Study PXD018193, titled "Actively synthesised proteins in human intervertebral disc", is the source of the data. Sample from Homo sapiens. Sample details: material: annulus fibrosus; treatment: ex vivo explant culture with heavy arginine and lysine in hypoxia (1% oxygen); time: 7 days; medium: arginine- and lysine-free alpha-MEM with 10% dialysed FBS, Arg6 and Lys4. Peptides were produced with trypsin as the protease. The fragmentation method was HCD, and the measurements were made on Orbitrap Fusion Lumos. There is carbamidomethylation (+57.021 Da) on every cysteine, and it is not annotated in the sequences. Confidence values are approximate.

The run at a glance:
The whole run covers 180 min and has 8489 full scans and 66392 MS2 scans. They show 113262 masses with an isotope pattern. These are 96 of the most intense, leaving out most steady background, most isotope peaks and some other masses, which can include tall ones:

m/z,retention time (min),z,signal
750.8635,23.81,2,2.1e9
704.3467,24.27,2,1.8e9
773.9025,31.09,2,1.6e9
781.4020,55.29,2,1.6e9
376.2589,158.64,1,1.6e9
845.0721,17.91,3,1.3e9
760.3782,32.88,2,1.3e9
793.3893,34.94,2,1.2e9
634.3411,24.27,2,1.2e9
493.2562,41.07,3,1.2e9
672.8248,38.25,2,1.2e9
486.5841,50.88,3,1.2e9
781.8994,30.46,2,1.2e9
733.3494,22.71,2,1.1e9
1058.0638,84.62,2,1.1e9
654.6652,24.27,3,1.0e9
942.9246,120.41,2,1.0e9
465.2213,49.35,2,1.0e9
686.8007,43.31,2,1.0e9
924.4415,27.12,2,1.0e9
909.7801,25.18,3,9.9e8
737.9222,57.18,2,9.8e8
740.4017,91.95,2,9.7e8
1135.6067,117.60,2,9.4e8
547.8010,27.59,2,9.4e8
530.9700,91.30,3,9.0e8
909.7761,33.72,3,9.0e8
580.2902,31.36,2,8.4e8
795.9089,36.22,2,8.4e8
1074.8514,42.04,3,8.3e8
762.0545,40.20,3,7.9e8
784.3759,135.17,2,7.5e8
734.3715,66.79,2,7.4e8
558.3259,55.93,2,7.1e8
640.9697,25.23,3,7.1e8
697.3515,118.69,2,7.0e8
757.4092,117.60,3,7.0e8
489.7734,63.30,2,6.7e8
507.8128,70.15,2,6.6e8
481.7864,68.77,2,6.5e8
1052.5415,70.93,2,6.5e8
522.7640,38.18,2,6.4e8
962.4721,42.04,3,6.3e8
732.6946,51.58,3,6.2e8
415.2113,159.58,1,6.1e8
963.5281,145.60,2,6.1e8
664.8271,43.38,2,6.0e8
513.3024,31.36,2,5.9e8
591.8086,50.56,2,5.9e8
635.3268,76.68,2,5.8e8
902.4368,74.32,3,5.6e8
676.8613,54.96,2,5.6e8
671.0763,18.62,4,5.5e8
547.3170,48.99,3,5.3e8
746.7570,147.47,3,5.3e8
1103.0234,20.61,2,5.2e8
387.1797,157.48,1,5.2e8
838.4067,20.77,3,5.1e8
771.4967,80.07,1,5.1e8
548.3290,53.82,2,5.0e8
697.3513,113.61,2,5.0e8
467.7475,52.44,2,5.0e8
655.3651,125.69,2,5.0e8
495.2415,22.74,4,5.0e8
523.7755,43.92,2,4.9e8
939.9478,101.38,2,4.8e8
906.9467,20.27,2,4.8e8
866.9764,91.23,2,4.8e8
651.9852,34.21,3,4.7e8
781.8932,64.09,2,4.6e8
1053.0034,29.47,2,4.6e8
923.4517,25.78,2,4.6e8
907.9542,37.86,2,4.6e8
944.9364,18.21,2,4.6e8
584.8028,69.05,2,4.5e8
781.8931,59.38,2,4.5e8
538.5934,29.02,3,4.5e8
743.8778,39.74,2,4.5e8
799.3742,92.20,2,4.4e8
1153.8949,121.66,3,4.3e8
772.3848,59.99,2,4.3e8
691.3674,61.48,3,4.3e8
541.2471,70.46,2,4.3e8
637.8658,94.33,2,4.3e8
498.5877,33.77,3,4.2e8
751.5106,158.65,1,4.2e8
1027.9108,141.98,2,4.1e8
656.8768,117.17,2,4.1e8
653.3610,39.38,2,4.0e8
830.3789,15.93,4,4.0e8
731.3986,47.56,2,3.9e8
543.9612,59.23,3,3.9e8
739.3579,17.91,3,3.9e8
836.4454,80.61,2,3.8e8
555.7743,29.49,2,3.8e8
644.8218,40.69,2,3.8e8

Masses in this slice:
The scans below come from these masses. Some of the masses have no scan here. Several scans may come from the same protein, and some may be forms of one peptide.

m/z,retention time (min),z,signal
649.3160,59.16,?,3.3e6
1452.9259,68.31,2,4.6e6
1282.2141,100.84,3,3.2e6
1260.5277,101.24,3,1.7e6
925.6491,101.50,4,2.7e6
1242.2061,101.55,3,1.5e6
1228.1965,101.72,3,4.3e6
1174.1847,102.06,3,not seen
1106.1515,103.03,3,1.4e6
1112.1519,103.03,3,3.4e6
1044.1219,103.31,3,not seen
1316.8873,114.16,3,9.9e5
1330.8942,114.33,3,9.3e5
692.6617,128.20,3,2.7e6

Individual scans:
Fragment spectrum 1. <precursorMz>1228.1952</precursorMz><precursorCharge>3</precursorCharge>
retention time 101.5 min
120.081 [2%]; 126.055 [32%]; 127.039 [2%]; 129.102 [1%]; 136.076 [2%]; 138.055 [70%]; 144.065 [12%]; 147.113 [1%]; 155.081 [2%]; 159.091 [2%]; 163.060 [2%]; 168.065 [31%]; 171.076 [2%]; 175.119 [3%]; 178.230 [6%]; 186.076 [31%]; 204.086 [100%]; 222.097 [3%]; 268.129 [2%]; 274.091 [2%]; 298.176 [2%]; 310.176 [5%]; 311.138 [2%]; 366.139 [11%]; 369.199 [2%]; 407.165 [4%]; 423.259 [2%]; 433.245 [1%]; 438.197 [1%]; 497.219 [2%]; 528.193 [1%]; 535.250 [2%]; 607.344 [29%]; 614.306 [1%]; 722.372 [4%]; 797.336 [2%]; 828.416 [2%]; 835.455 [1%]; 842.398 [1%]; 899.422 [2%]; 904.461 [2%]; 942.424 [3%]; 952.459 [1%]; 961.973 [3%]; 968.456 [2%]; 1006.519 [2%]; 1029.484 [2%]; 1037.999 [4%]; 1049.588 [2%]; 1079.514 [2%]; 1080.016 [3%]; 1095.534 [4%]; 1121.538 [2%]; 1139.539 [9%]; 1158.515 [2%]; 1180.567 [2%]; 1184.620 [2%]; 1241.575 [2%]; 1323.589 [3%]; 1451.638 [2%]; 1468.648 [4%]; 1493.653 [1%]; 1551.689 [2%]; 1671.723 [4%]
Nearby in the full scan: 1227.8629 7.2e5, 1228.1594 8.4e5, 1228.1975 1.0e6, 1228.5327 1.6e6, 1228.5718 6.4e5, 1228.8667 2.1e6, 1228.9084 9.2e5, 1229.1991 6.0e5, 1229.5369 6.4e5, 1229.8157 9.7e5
Fragment annotation: 204.09 ox HexNAc; 138.06 ox HexNAc fragment; 168.07 ox HexNAc-2H2O; 186.08 ox HexNAc-H2O; 607.34 y5; 144.07 ox HexNAc fragment; 366.14 ox HexHexNAc; 1139.54 Y1^2+; 310.18 y2; 1038.00 Y0^2+; 1468.65 b11; 722.37 y6; 120.08 imm F; 159.09 imm W; 136.08 imm Y; 1049.59 y9; 311.14 b2; 797.34 b5; 298.18 internal-PSL; 497.22 b3; 423.26 y3; 835.46 y7; 147.11 y1; 129.10 y1-H2O; 528.19 ox Hex2HexNAc
Best hit: YFWYHNDTLLDPSLYK plus an N-glycan near 1607 Da; its composition is open, taking the precursor as the M+1 isotope peak - 90%
Protein: Cartilage intermediate layer protein 1 (CILP, O75339)

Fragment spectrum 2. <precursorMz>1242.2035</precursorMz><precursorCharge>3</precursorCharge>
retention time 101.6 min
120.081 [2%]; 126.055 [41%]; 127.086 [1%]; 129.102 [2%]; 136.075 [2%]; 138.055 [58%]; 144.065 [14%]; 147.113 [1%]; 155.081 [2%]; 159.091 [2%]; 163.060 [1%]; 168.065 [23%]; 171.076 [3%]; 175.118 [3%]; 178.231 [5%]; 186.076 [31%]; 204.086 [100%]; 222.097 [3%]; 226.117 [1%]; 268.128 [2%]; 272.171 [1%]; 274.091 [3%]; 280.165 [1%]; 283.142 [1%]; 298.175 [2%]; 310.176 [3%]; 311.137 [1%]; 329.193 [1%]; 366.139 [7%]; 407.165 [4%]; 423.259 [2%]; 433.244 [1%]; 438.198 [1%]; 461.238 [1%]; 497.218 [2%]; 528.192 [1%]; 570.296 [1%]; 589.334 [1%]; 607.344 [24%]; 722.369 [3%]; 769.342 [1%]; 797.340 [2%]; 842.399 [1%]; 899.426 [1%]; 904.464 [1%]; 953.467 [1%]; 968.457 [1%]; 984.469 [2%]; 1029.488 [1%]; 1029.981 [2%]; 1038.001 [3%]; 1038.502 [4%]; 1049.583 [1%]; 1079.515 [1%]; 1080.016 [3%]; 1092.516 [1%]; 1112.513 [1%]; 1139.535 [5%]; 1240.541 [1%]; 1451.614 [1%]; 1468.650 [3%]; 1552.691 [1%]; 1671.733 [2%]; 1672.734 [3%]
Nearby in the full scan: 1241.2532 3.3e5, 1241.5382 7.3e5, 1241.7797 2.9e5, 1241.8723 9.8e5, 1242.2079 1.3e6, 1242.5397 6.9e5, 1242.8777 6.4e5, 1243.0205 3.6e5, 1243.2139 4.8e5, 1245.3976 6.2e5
Fragment annotation: 204.09 ox HexNAc; 138.06 ox HexNAc fragment; 186.08 ox HexNAc-H2O; 607.34 y5; 168.07 ox HexNAc-2H2O; 144.07 ox HexNAc fragment; 366.14 ox HexHexNAc; 1139.54 Y1^2+; 1038.50 Y0^2+ isotope; 1468.65 b11; 722.37 y6; 310.18 y2; 1038.00 Y0^2+; 136.08 imm Y; 120.08 imm F; 797.34 b5; 159.09 imm W; 129.10 y1-H2O; 423.26 y3; 497.22 b3; 298.18 internal-PSL; 528.19 ox Hex2HexNAc; 1451.61 b11-NH3; 1049.58 y9; 769.34 a5; 589.33 y5-H2O; 283.14 a2; 147.11 y1; 311.14 b2; 280.17 internal-PSL-H2O; 1240.54 b9; 461.24 internal-PSLY
Best hit: YFWYHNDTLLDPSLYK, glycosylated (about 1648 Da of glycan, composition uncertain), taking the precursor as the M+2 isotope peak - 90%
Protein: Cartilage intermediate layer protein 1 (CILP, O75339)

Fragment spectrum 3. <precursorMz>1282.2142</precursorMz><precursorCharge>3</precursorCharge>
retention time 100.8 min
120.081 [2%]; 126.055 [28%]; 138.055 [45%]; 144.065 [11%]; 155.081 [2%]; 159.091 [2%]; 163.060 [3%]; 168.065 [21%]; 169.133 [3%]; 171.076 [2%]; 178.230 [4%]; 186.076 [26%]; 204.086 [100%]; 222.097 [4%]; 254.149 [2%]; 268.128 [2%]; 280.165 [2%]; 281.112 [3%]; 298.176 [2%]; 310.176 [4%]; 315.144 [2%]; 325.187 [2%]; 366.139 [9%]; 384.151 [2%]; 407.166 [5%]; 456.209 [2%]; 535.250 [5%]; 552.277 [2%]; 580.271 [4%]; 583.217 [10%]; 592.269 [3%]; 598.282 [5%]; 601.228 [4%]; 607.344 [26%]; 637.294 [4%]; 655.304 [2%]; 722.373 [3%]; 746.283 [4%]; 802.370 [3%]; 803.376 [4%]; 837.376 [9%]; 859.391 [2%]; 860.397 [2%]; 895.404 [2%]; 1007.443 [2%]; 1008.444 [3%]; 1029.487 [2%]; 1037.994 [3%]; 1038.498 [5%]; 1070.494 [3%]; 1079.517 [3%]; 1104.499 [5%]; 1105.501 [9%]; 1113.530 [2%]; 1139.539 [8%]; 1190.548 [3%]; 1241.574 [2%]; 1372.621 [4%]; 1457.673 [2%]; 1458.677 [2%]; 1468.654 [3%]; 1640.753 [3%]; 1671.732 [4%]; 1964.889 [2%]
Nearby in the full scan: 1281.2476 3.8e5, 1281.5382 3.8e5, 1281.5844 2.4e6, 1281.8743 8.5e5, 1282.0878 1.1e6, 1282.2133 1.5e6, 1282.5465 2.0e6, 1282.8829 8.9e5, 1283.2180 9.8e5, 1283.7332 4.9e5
Fragment annotation: 204.09 ox HexNAc; 138.06 ox HexNAc fragment; 607.34 y5; 186.08 ox HexNAc-H2O; 168.07 ox HexNAc-2H2O; 144.07 ox HexNAc fragment; 366.14 ox HexHexNAc; 1139.54 Y1^2+; 1038.50 Y0^2+ isotope; 310.18 y2; 1468.65 b11; 722.37 y6; 1037.99 Y0^2+; 159.09 imm W; 120.08 imm F; 280.17 internal-PSL-H2O; 298.18 internal-PSL
Best hit: YFWYHNDTLLDPSLYK, glycosylated (about 1769 Da of glycan, composition uncertain), taking the precursor as the M+1 isotope peak - 90%
Protein: Cartilage intermediate layer protein 1 (CILP, O75339)

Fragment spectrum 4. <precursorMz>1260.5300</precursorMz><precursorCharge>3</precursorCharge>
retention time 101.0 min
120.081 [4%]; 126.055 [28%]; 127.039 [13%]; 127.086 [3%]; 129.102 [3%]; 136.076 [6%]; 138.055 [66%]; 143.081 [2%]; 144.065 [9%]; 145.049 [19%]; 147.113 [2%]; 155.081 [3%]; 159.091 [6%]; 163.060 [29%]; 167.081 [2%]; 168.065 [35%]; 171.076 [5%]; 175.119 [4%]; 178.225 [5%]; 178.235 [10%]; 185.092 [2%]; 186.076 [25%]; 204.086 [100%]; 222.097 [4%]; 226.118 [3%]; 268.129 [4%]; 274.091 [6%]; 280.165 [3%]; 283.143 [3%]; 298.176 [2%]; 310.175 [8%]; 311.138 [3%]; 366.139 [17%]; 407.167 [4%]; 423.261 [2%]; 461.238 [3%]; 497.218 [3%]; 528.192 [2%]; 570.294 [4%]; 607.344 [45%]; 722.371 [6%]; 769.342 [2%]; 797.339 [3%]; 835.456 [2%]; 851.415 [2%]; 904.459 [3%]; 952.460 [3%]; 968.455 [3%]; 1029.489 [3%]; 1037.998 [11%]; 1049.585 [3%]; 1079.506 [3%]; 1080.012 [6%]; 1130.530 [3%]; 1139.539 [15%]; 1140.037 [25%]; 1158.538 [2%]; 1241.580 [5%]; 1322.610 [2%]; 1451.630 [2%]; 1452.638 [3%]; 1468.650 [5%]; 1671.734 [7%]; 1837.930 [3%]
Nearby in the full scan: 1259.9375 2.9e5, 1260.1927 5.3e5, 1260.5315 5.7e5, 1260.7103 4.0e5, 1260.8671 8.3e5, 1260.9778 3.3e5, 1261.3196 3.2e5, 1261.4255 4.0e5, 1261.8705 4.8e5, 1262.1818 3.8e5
Fragment annotation: 204.09 ox HexNAc; 138.06 ox HexNAc fragment; 607.34 y5; 168.07 ox HexNAc-2H2O; 186.08 ox HexNAc-H2O; 1140.04 Y1^2+ isotope; 366.14 ox HexHexNAc; 1139.54 Y1^2+; 1038.00 Y0^2+; 144.07 ox HexNAc fragment; 310.18 y2; 136.08 imm Y; 722.37 y6; 159.09 imm W; 1468.65 b11; 120.08 imm F; 129.10 y1-H2O; 311.14 b2; 283.14 a2; 1452.64 b11-NH3 isotope; 497.22 b3; 461.24 internal-PSLY; 1049.59 y9; 797.34 b5; 280.17 internal-PSL-H2O; 1451.63 b11-NH3; 147.11 y1; 835.46 y7; 298.18 internal-PSL; 423.26 y3; 769.34 a5; 185.09 internal-PS; 528.19 ox Hex2HexNAc; 167.08 internal-PS-H2O
Best hit: YFWYHNDTLLDPSLYK plus an N-glycan near 1703 Da; its composition is open, taking the precursor as the M+2 isotope peak - 90%
Protein: Cartilage intermediate layer protein 1 (CILP, O75339)

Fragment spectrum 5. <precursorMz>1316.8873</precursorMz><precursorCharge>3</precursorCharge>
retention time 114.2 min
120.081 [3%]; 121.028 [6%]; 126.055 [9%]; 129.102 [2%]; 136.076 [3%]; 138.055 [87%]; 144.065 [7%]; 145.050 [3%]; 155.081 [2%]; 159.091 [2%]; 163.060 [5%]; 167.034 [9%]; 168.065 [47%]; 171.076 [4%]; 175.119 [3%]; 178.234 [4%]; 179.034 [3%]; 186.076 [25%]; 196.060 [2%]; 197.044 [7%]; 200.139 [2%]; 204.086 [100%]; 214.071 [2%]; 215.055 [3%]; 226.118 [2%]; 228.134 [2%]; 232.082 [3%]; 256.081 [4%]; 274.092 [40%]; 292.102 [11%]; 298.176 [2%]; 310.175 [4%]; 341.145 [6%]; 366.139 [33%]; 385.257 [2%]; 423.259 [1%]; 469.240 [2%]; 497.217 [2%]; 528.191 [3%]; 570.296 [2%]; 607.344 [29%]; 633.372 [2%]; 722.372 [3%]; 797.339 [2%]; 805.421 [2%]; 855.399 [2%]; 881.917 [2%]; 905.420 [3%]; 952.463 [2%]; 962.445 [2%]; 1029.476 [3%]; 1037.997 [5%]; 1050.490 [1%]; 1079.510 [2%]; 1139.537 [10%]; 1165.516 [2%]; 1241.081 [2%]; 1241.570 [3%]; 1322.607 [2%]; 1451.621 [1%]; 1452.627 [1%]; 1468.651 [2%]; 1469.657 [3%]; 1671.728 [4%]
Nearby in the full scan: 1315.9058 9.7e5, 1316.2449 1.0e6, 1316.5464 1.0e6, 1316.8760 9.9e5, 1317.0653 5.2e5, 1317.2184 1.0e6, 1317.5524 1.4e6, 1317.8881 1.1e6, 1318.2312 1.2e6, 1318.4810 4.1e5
Fragment annotation: 204.09 ox HexNAc; 138.06 ox HexNAc fragment; 168.07 ox HexNAc-2H2O; 274.09 ox NeuAc-H2O; 366.14 ox HexHexNAc; 607.34 y5; 186.08 ox HexNAc-H2O; 292.10 ox NeuAc; 1139.54 Y1^2+; 144.07 ox HexNAc fragment; 1038.00 Y0^2+; 310.18 y2; 1469.66 b11 isotope; 528.19 ox Hex2HexNAc; 722.37 y6; 136.08 imm Y; 120.08 imm F; 797.34 b5; 1468.65 b11; 497.22 b3; 129.10 y1-H2O; 159.09 imm W; 298.18 internal-PSL; 1241.08 Y2^2+; 1452.63 b11-NH3 isotope; 1451.62 b11-NH3; 423.26 y3
Best hit: YFWYHN[Glycan:HexNAc3Hex6NeuAc1]DTLLDPSLYK at M+1 - 90%
Protein: Cartilage intermediate layer protein 1 (CILP, O75339)

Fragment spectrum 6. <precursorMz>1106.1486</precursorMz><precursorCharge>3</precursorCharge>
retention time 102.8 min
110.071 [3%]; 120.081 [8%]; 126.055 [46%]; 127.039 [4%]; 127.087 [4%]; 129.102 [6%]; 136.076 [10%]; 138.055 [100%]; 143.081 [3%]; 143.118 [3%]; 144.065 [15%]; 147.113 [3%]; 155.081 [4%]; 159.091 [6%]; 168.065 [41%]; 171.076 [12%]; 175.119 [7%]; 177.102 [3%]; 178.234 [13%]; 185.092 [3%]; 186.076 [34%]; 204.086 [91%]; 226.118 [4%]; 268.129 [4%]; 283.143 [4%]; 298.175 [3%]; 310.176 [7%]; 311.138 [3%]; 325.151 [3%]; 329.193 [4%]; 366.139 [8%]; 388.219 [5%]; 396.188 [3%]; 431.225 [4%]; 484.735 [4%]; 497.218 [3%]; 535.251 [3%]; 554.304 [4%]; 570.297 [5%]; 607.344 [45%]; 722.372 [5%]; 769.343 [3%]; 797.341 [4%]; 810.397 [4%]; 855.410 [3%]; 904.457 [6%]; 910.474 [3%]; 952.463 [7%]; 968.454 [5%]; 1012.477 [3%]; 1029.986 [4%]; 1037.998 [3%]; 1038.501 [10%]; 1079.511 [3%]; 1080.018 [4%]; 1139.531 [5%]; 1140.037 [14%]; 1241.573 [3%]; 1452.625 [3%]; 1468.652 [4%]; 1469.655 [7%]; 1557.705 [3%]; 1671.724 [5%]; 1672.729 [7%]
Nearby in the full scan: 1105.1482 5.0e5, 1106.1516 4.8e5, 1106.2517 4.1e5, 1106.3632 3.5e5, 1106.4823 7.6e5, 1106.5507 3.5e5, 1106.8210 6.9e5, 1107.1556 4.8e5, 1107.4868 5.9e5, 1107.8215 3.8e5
Fragment annotation: 138.06 ox HexNAc fragment; 204.09 ox HexNAc; 607.34 y5; 168.07 ox HexNAc-2H2O; 186.08 ox HexNAc-H2O; 144.07 ox HexNAc fragment; 136.08 imm Y; 120.08 imm F; 366.14 ox HexHexNAc; 310.18 y2; 159.09 imm W; 129.10 y1-H2O; 722.37 y6; 1139.53 Y1^2+; 283.14 a2; 797.34 b5; 1468.65 b11; 298.18 internal-PSL; 147.11 y1; 1038.00 Y0^2+; 769.34 a5; 110.07 imm H; 497.22 b3; 185.09 internal-PS; 311.14 b2
Best hit: YFWYHNDTLLDPSLYK with an N-glycan of about 1241 Da, composition not settled - 90%
Protein: Cartilage intermediate layer protein 1 (CILP, O75339)

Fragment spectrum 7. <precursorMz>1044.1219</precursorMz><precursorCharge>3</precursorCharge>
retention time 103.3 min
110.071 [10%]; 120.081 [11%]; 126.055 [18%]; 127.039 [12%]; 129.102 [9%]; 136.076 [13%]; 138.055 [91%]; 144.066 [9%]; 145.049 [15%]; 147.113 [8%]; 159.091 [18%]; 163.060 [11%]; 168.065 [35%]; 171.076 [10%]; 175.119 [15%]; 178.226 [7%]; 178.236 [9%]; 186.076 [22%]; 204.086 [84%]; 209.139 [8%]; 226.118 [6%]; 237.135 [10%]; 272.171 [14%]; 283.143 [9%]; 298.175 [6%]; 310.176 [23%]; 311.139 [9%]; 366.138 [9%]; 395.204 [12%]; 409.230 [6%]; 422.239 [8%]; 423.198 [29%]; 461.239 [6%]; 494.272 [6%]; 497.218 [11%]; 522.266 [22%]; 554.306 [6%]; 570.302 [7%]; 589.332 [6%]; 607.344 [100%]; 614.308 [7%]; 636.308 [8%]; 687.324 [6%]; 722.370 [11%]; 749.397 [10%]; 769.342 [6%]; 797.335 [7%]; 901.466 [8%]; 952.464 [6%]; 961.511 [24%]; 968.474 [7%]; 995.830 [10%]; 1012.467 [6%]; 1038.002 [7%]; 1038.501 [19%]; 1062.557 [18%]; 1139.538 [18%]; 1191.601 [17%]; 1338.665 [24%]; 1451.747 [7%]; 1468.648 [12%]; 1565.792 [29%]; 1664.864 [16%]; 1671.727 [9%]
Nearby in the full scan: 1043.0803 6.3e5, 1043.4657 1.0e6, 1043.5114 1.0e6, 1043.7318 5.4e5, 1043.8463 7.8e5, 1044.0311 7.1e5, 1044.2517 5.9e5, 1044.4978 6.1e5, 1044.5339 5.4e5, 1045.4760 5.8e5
Fragment annotation: 607.34 y5; 138.06 ox HexNAc fragment; 204.09 ox HexNAc; 168.07 ox HexNAc-2H2O; 310.18 y2; 186.08 ox HexNAc-H2O; 1038.50 Y0^2+ isotope; 1139.54 Y1^2+; 159.09 imm W; 136.08 imm Y; 1468.65 b11; 722.37 y6; 120.08 imm F; 497.22 b3; 110.07 imm H; 311.14 b2; 283.14 a2; 366.14 ox HexHexNAc; 129.10 y1-H2O; 144.07 ox HexNAc fragment; 147.11 y1; 1038.00 Y0^2+; 797.34 b5; 298.18 internal-PSL; 589.33 y5-H2O; 409.23 y7-H2O^2+; 769.34 a5; 461.24 internal-PSLY
Best hit: YFWYHN[Glycan:HexNAc2Hex4]DTLLDPSLYK at M+1 - 90%
Protein: Cartilage intermediate layer protein 1 (CILP, O75339)

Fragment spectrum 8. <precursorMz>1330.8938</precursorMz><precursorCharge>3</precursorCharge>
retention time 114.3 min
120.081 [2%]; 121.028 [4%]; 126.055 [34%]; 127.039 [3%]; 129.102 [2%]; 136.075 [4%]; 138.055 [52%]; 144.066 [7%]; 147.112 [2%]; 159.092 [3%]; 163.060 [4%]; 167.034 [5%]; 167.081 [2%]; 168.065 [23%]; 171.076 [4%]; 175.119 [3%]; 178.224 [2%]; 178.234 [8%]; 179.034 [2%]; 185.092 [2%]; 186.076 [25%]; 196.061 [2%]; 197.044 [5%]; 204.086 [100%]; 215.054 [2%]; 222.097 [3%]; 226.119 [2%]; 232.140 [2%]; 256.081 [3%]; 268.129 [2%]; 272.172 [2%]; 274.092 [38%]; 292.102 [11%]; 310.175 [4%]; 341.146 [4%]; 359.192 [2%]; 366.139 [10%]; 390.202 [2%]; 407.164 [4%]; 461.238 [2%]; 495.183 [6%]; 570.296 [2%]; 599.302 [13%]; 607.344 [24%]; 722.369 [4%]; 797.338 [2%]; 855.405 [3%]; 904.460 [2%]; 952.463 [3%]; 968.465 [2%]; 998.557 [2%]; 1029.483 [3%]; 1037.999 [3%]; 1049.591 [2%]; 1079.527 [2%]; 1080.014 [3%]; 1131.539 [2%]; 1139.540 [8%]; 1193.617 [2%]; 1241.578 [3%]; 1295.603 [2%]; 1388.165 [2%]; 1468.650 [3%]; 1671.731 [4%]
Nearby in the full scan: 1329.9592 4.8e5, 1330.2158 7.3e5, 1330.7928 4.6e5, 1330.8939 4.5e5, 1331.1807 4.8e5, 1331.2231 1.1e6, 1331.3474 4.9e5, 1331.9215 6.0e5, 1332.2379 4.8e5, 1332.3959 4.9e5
Fragment annotation: 204.09 ox HexNAc; 138.06 ox HexNAc fragment; 274.09 ox NeuAc-H2O; 186.08 ox HexNAc-H2O; 607.34 y5; 168.07 ox HexNAc-2H2O; 292.10 ox NeuAc; 366.14 ox HexHexNAc; 1139.54 Y1^2+; 144.07 ox HexNAc fragment; 136.08 imm Y; 722.37 y6; 310.18 y2; 1038.00 Y0^2+; 159.09 imm W; 1468.65 b11; 1049.59 y9; 120.08 imm F; 147.11 y1; 797.34 b5; 185.09 internal-PS; 167.08 internal-PS-H2O; 129.10 y1-H2O; 461.24 internal-PSLY
Best hit: YFWYHN[Glycan:HexNAc4Hex5NeuAc1]DTLLDPSLYK at M+2 - 90%
Protein: Cartilage intermediate layer protein 1 (CILP, O75339)

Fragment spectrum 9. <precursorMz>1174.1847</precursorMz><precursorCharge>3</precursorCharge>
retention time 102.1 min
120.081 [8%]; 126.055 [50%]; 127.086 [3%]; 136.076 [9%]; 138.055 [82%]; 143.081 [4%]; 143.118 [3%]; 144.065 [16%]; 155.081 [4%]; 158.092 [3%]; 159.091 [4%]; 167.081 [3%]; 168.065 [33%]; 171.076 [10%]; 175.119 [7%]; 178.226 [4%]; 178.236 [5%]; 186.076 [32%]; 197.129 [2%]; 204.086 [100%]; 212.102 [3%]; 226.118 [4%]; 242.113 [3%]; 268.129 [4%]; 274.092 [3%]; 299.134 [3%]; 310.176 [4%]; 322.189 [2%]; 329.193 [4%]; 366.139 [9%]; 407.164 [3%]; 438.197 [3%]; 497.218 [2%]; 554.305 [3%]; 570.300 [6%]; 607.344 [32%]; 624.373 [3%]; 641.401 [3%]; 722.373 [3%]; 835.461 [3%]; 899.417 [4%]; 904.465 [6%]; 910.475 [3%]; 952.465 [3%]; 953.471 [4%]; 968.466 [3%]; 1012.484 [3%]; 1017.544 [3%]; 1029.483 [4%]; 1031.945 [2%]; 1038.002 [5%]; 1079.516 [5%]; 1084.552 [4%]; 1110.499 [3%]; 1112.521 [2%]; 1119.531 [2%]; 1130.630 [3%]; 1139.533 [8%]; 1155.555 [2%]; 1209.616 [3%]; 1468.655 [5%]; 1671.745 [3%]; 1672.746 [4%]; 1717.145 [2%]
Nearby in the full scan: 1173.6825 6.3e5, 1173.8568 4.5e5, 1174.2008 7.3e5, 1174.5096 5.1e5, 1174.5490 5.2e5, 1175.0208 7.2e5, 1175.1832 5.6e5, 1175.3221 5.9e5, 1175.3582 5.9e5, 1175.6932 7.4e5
Fragment annotation: 204.09 ox HexNAc; 138.06 ox HexNAc fragment; 168.07 ox HexNAc-2H2O; 607.34 y5; 186.08 ox HexNAc-H2O; 144.07 ox HexNAc fragment; 366.14 ox HexHexNAc; 136.08 imm Y; 1139.53 Y1^2+; 120.08 imm F; 1038.00 Y0^2+; 1468.66 b11; 310.18 y2; 159.09 imm W; 722.37 y6; 835.46 y7; 497.22 b3
Best hit: YFWYHNDTLLDPSLYK plus an N-glycan near 1445 Da; its composition is open, taking the precursor as the M+1 isotope peak - 90%
Protein: Cartilage intermediate layer protein 1 (CILP, O75339)

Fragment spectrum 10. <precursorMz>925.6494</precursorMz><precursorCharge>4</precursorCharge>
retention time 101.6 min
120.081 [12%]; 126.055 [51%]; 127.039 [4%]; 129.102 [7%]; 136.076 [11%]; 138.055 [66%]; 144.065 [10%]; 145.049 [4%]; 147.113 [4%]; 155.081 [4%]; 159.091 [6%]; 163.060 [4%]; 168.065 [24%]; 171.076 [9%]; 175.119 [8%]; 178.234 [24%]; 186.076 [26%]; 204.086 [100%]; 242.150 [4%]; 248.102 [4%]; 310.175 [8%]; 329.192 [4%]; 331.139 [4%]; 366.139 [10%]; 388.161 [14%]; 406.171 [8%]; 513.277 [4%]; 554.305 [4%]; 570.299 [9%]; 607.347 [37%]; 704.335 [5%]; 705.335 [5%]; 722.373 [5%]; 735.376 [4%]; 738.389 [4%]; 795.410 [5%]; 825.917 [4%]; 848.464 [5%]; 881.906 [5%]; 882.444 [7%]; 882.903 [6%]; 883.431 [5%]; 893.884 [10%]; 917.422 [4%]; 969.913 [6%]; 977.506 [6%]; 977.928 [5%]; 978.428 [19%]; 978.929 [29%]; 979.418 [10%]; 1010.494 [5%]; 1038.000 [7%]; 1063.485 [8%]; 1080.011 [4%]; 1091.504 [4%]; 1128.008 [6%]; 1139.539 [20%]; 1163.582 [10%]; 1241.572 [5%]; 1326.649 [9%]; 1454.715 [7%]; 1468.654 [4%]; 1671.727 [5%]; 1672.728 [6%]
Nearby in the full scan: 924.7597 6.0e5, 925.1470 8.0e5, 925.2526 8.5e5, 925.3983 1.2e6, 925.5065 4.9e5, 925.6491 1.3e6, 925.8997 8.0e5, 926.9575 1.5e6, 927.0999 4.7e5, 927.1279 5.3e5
Fragment annotation: 204.09 ox HexNAc; 138.06 ox HexNAc fragment; 607.35 y5; 186.08 ox HexNAc-H2O; 168.07 ox HexNAc-2H2O; 1139.54 Y1^2+; 120.08 imm F; 136.08 imm Y; 144.07 ox HexNAc fragment; 366.14 ox HexHexNAc; 310.18 y2; 1038.00 Y0^2+; 129.10 y1-H2O; 159.09 imm W; 722.37 y6; 1468.65 b11; 147.11 y1
Best hit: YFWYHNDTLLDPSLYK, glycosylated (about 1623 Da of glycan, composition uncertain), taking the precursor as the M+2 isotope peak - 90%
Protein: Cartilage intermediate layer protein 1 (CILP, O75339)

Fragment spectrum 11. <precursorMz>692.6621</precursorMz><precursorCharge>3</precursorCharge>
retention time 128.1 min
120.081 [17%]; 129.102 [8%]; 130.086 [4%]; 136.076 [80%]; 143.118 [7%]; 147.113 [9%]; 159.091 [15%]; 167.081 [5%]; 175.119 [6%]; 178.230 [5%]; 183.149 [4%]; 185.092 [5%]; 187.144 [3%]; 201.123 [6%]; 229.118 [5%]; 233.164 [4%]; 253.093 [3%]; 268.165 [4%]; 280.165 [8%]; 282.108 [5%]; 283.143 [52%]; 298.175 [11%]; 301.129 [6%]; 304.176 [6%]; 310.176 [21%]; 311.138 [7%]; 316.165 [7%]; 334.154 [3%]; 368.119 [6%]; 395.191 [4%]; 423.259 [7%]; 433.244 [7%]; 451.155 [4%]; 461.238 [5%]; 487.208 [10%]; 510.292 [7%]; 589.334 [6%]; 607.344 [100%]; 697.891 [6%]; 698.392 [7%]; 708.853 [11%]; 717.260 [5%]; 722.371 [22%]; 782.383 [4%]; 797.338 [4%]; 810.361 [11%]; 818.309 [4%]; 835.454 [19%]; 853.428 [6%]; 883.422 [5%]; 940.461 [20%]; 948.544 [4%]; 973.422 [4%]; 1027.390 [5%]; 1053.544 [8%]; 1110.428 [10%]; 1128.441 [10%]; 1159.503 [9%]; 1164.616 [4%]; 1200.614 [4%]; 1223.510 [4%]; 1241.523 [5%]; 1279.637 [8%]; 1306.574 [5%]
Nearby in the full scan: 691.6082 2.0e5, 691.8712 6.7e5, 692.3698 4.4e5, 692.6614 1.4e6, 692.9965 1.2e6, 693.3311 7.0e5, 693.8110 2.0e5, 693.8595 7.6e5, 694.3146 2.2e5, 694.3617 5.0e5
Fragment annotation: 607.34 y5; 136.08 imm Y; 283.14 a2; 722.37 y6; 310.18 y2; 835.45 y7; 120.08 imm F; 159.09 imm W; 708.85 y12^2+; 298.18 internal-PSL; 487.21 internal-WYH; 1110.43 b8-H2O; 1128.44 b8; 147.11 y1; 1279.64 y11; 280.17 internal-PSL-H2O; 129.10 y1-H2O; 510.29 y4; 311.14 b2; 423.26 y3; 368.12 internal-HN[Deamidated]D; 301.13 internal-YH; 201.12 internal-SL; 589.33 y5-H2O; 304.18 y5^2+; 461.24 internal-PSLY; 185.09 internal-PS; 1241.52 b9; 1027.39 b7; 883.42 y14^2+; 229.12 internal-LD; 167.08 internal-PS-H2O; 797.34 b5; 130.09 y1-NH3; 1223.51 b9-H2O; 1164.62 y10; 948.54 y8; 334.15 internal-FW; 253.09 internal-HN[Deamidated]
Best hit: YFWYHN[Deamidated]DTLLDPSLYK - 99%
Protein: Cartilage intermediate layer protein 1 (CILP, O75339)

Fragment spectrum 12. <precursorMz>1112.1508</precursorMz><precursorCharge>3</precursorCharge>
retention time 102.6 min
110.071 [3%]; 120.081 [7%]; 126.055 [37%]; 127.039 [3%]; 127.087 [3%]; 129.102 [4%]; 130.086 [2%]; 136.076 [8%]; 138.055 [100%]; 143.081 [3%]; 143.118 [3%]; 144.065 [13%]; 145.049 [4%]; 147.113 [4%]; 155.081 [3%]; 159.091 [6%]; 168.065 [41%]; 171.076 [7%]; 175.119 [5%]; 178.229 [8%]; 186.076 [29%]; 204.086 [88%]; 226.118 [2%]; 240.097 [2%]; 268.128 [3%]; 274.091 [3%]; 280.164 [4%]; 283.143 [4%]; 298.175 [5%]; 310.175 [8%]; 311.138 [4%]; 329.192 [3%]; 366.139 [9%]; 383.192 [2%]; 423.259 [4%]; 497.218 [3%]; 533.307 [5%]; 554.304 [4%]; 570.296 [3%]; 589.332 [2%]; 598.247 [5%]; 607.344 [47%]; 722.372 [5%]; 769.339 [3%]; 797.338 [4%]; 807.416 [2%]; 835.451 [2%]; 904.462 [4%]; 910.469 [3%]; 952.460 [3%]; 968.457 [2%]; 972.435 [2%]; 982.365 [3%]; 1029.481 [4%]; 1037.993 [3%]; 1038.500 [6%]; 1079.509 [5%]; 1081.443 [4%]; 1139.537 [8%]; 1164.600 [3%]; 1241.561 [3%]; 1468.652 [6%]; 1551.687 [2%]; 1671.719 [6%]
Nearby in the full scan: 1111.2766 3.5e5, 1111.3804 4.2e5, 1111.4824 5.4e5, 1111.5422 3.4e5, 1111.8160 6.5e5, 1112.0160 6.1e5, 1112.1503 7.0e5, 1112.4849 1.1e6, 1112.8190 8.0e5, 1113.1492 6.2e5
Fragment annotation: 138.06 ox HexNAc fragment; 204.09 ox HexNAc; 607.34 y5; 168.07 ox HexNAc-2H2O; 186.08 ox HexNAc-H2O; 144.07 ox HexNAc fragment; 366.14 ox HexHexNAc; 1139.54 Y1^2+; 310.18 y2; 136.08 imm Y; 120.08 imm F; 1468.65 b11; 1038.50 Y0^2+ isotope; 159.09 imm W; 298.18 internal-PSL; 722.37 y6; 283.14 a2; 280.16 internal-PSL-H2O; 129.10 y1-H2O; 423.26 y3; 311.14 b2; 797.34 b5; 147.11 y1; 497.22 b3; 1037.99 Y0^2+; 110.07 imm H; 769.34 a5; 130.09 y1-NH3; 835.45 y7; 589.33 y5-H2O
Best hit: YFWYHN[Glycan:HexNAc3Hex4]DTLLDPSLYK at M+2 - 90%
Protein: Cartilage intermediate layer protein 1 (CILP, O75339)

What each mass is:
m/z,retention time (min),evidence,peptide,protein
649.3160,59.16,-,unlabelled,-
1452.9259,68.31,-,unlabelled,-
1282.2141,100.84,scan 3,"YFWYHNDTLLDPSLYK plus an N-glycan near 1769 Da; its composition is open, taking the precursor as the M+1 isotope peak",CILP
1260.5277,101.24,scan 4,"YFWYHNDTLLDPSLYK plus an N-glycan near 1703 Da; its composition is open, taking the precursor as the M+2 isotope peak",CILP
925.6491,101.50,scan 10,"YFWYHNDTLLDPSLYK plus an N-glycan near 1623 Da; its composition is open, taking the precursor as the M+2 isotope peak",CILP
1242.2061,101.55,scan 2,"YFWYHNDTLLDPSLYK carrying about 1648 Da of N-glycan of unsettled composition, taking the precursor as the M+2 isotope peak",CILP
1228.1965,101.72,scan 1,"YFWYHNDTLLDPSLYK with an N-glycan of about 1607 Da, composition not settled, taking the precursor as the M+1 isotope peak",CILP
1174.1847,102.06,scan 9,"YFWYHNDTLLDPSLYK with an N-glycan of about 1445 Da, composition not settled, taking the precursor as the M+1 isotope peak",CILP
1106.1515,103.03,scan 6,"YFWYHNDTLLDPSLYK, glycosylated (about 1241 Da of glycan, composition uncertain)",CILP
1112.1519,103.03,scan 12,YFWYHN[Glycan:HexNAc3Hex4]DTLLDPSLYK at M+2,CILP
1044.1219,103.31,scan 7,YFWYHN[Glycan:HexNAc2Hex4]DTLLDPSLYK at M+1,CILP
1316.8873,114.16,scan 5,YFWYHN[Glycan:HexNAc3Hex6NeuAc1]DTLLDPSLYK at M+1,CILP
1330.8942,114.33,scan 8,YFWYHN[Glycan:HexNAc4Hex5NeuAc1]DTLLDPSLYK at M+2,CILP
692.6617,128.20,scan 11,YFWYHN[Deamidated]DTLLDPSLYK,CILP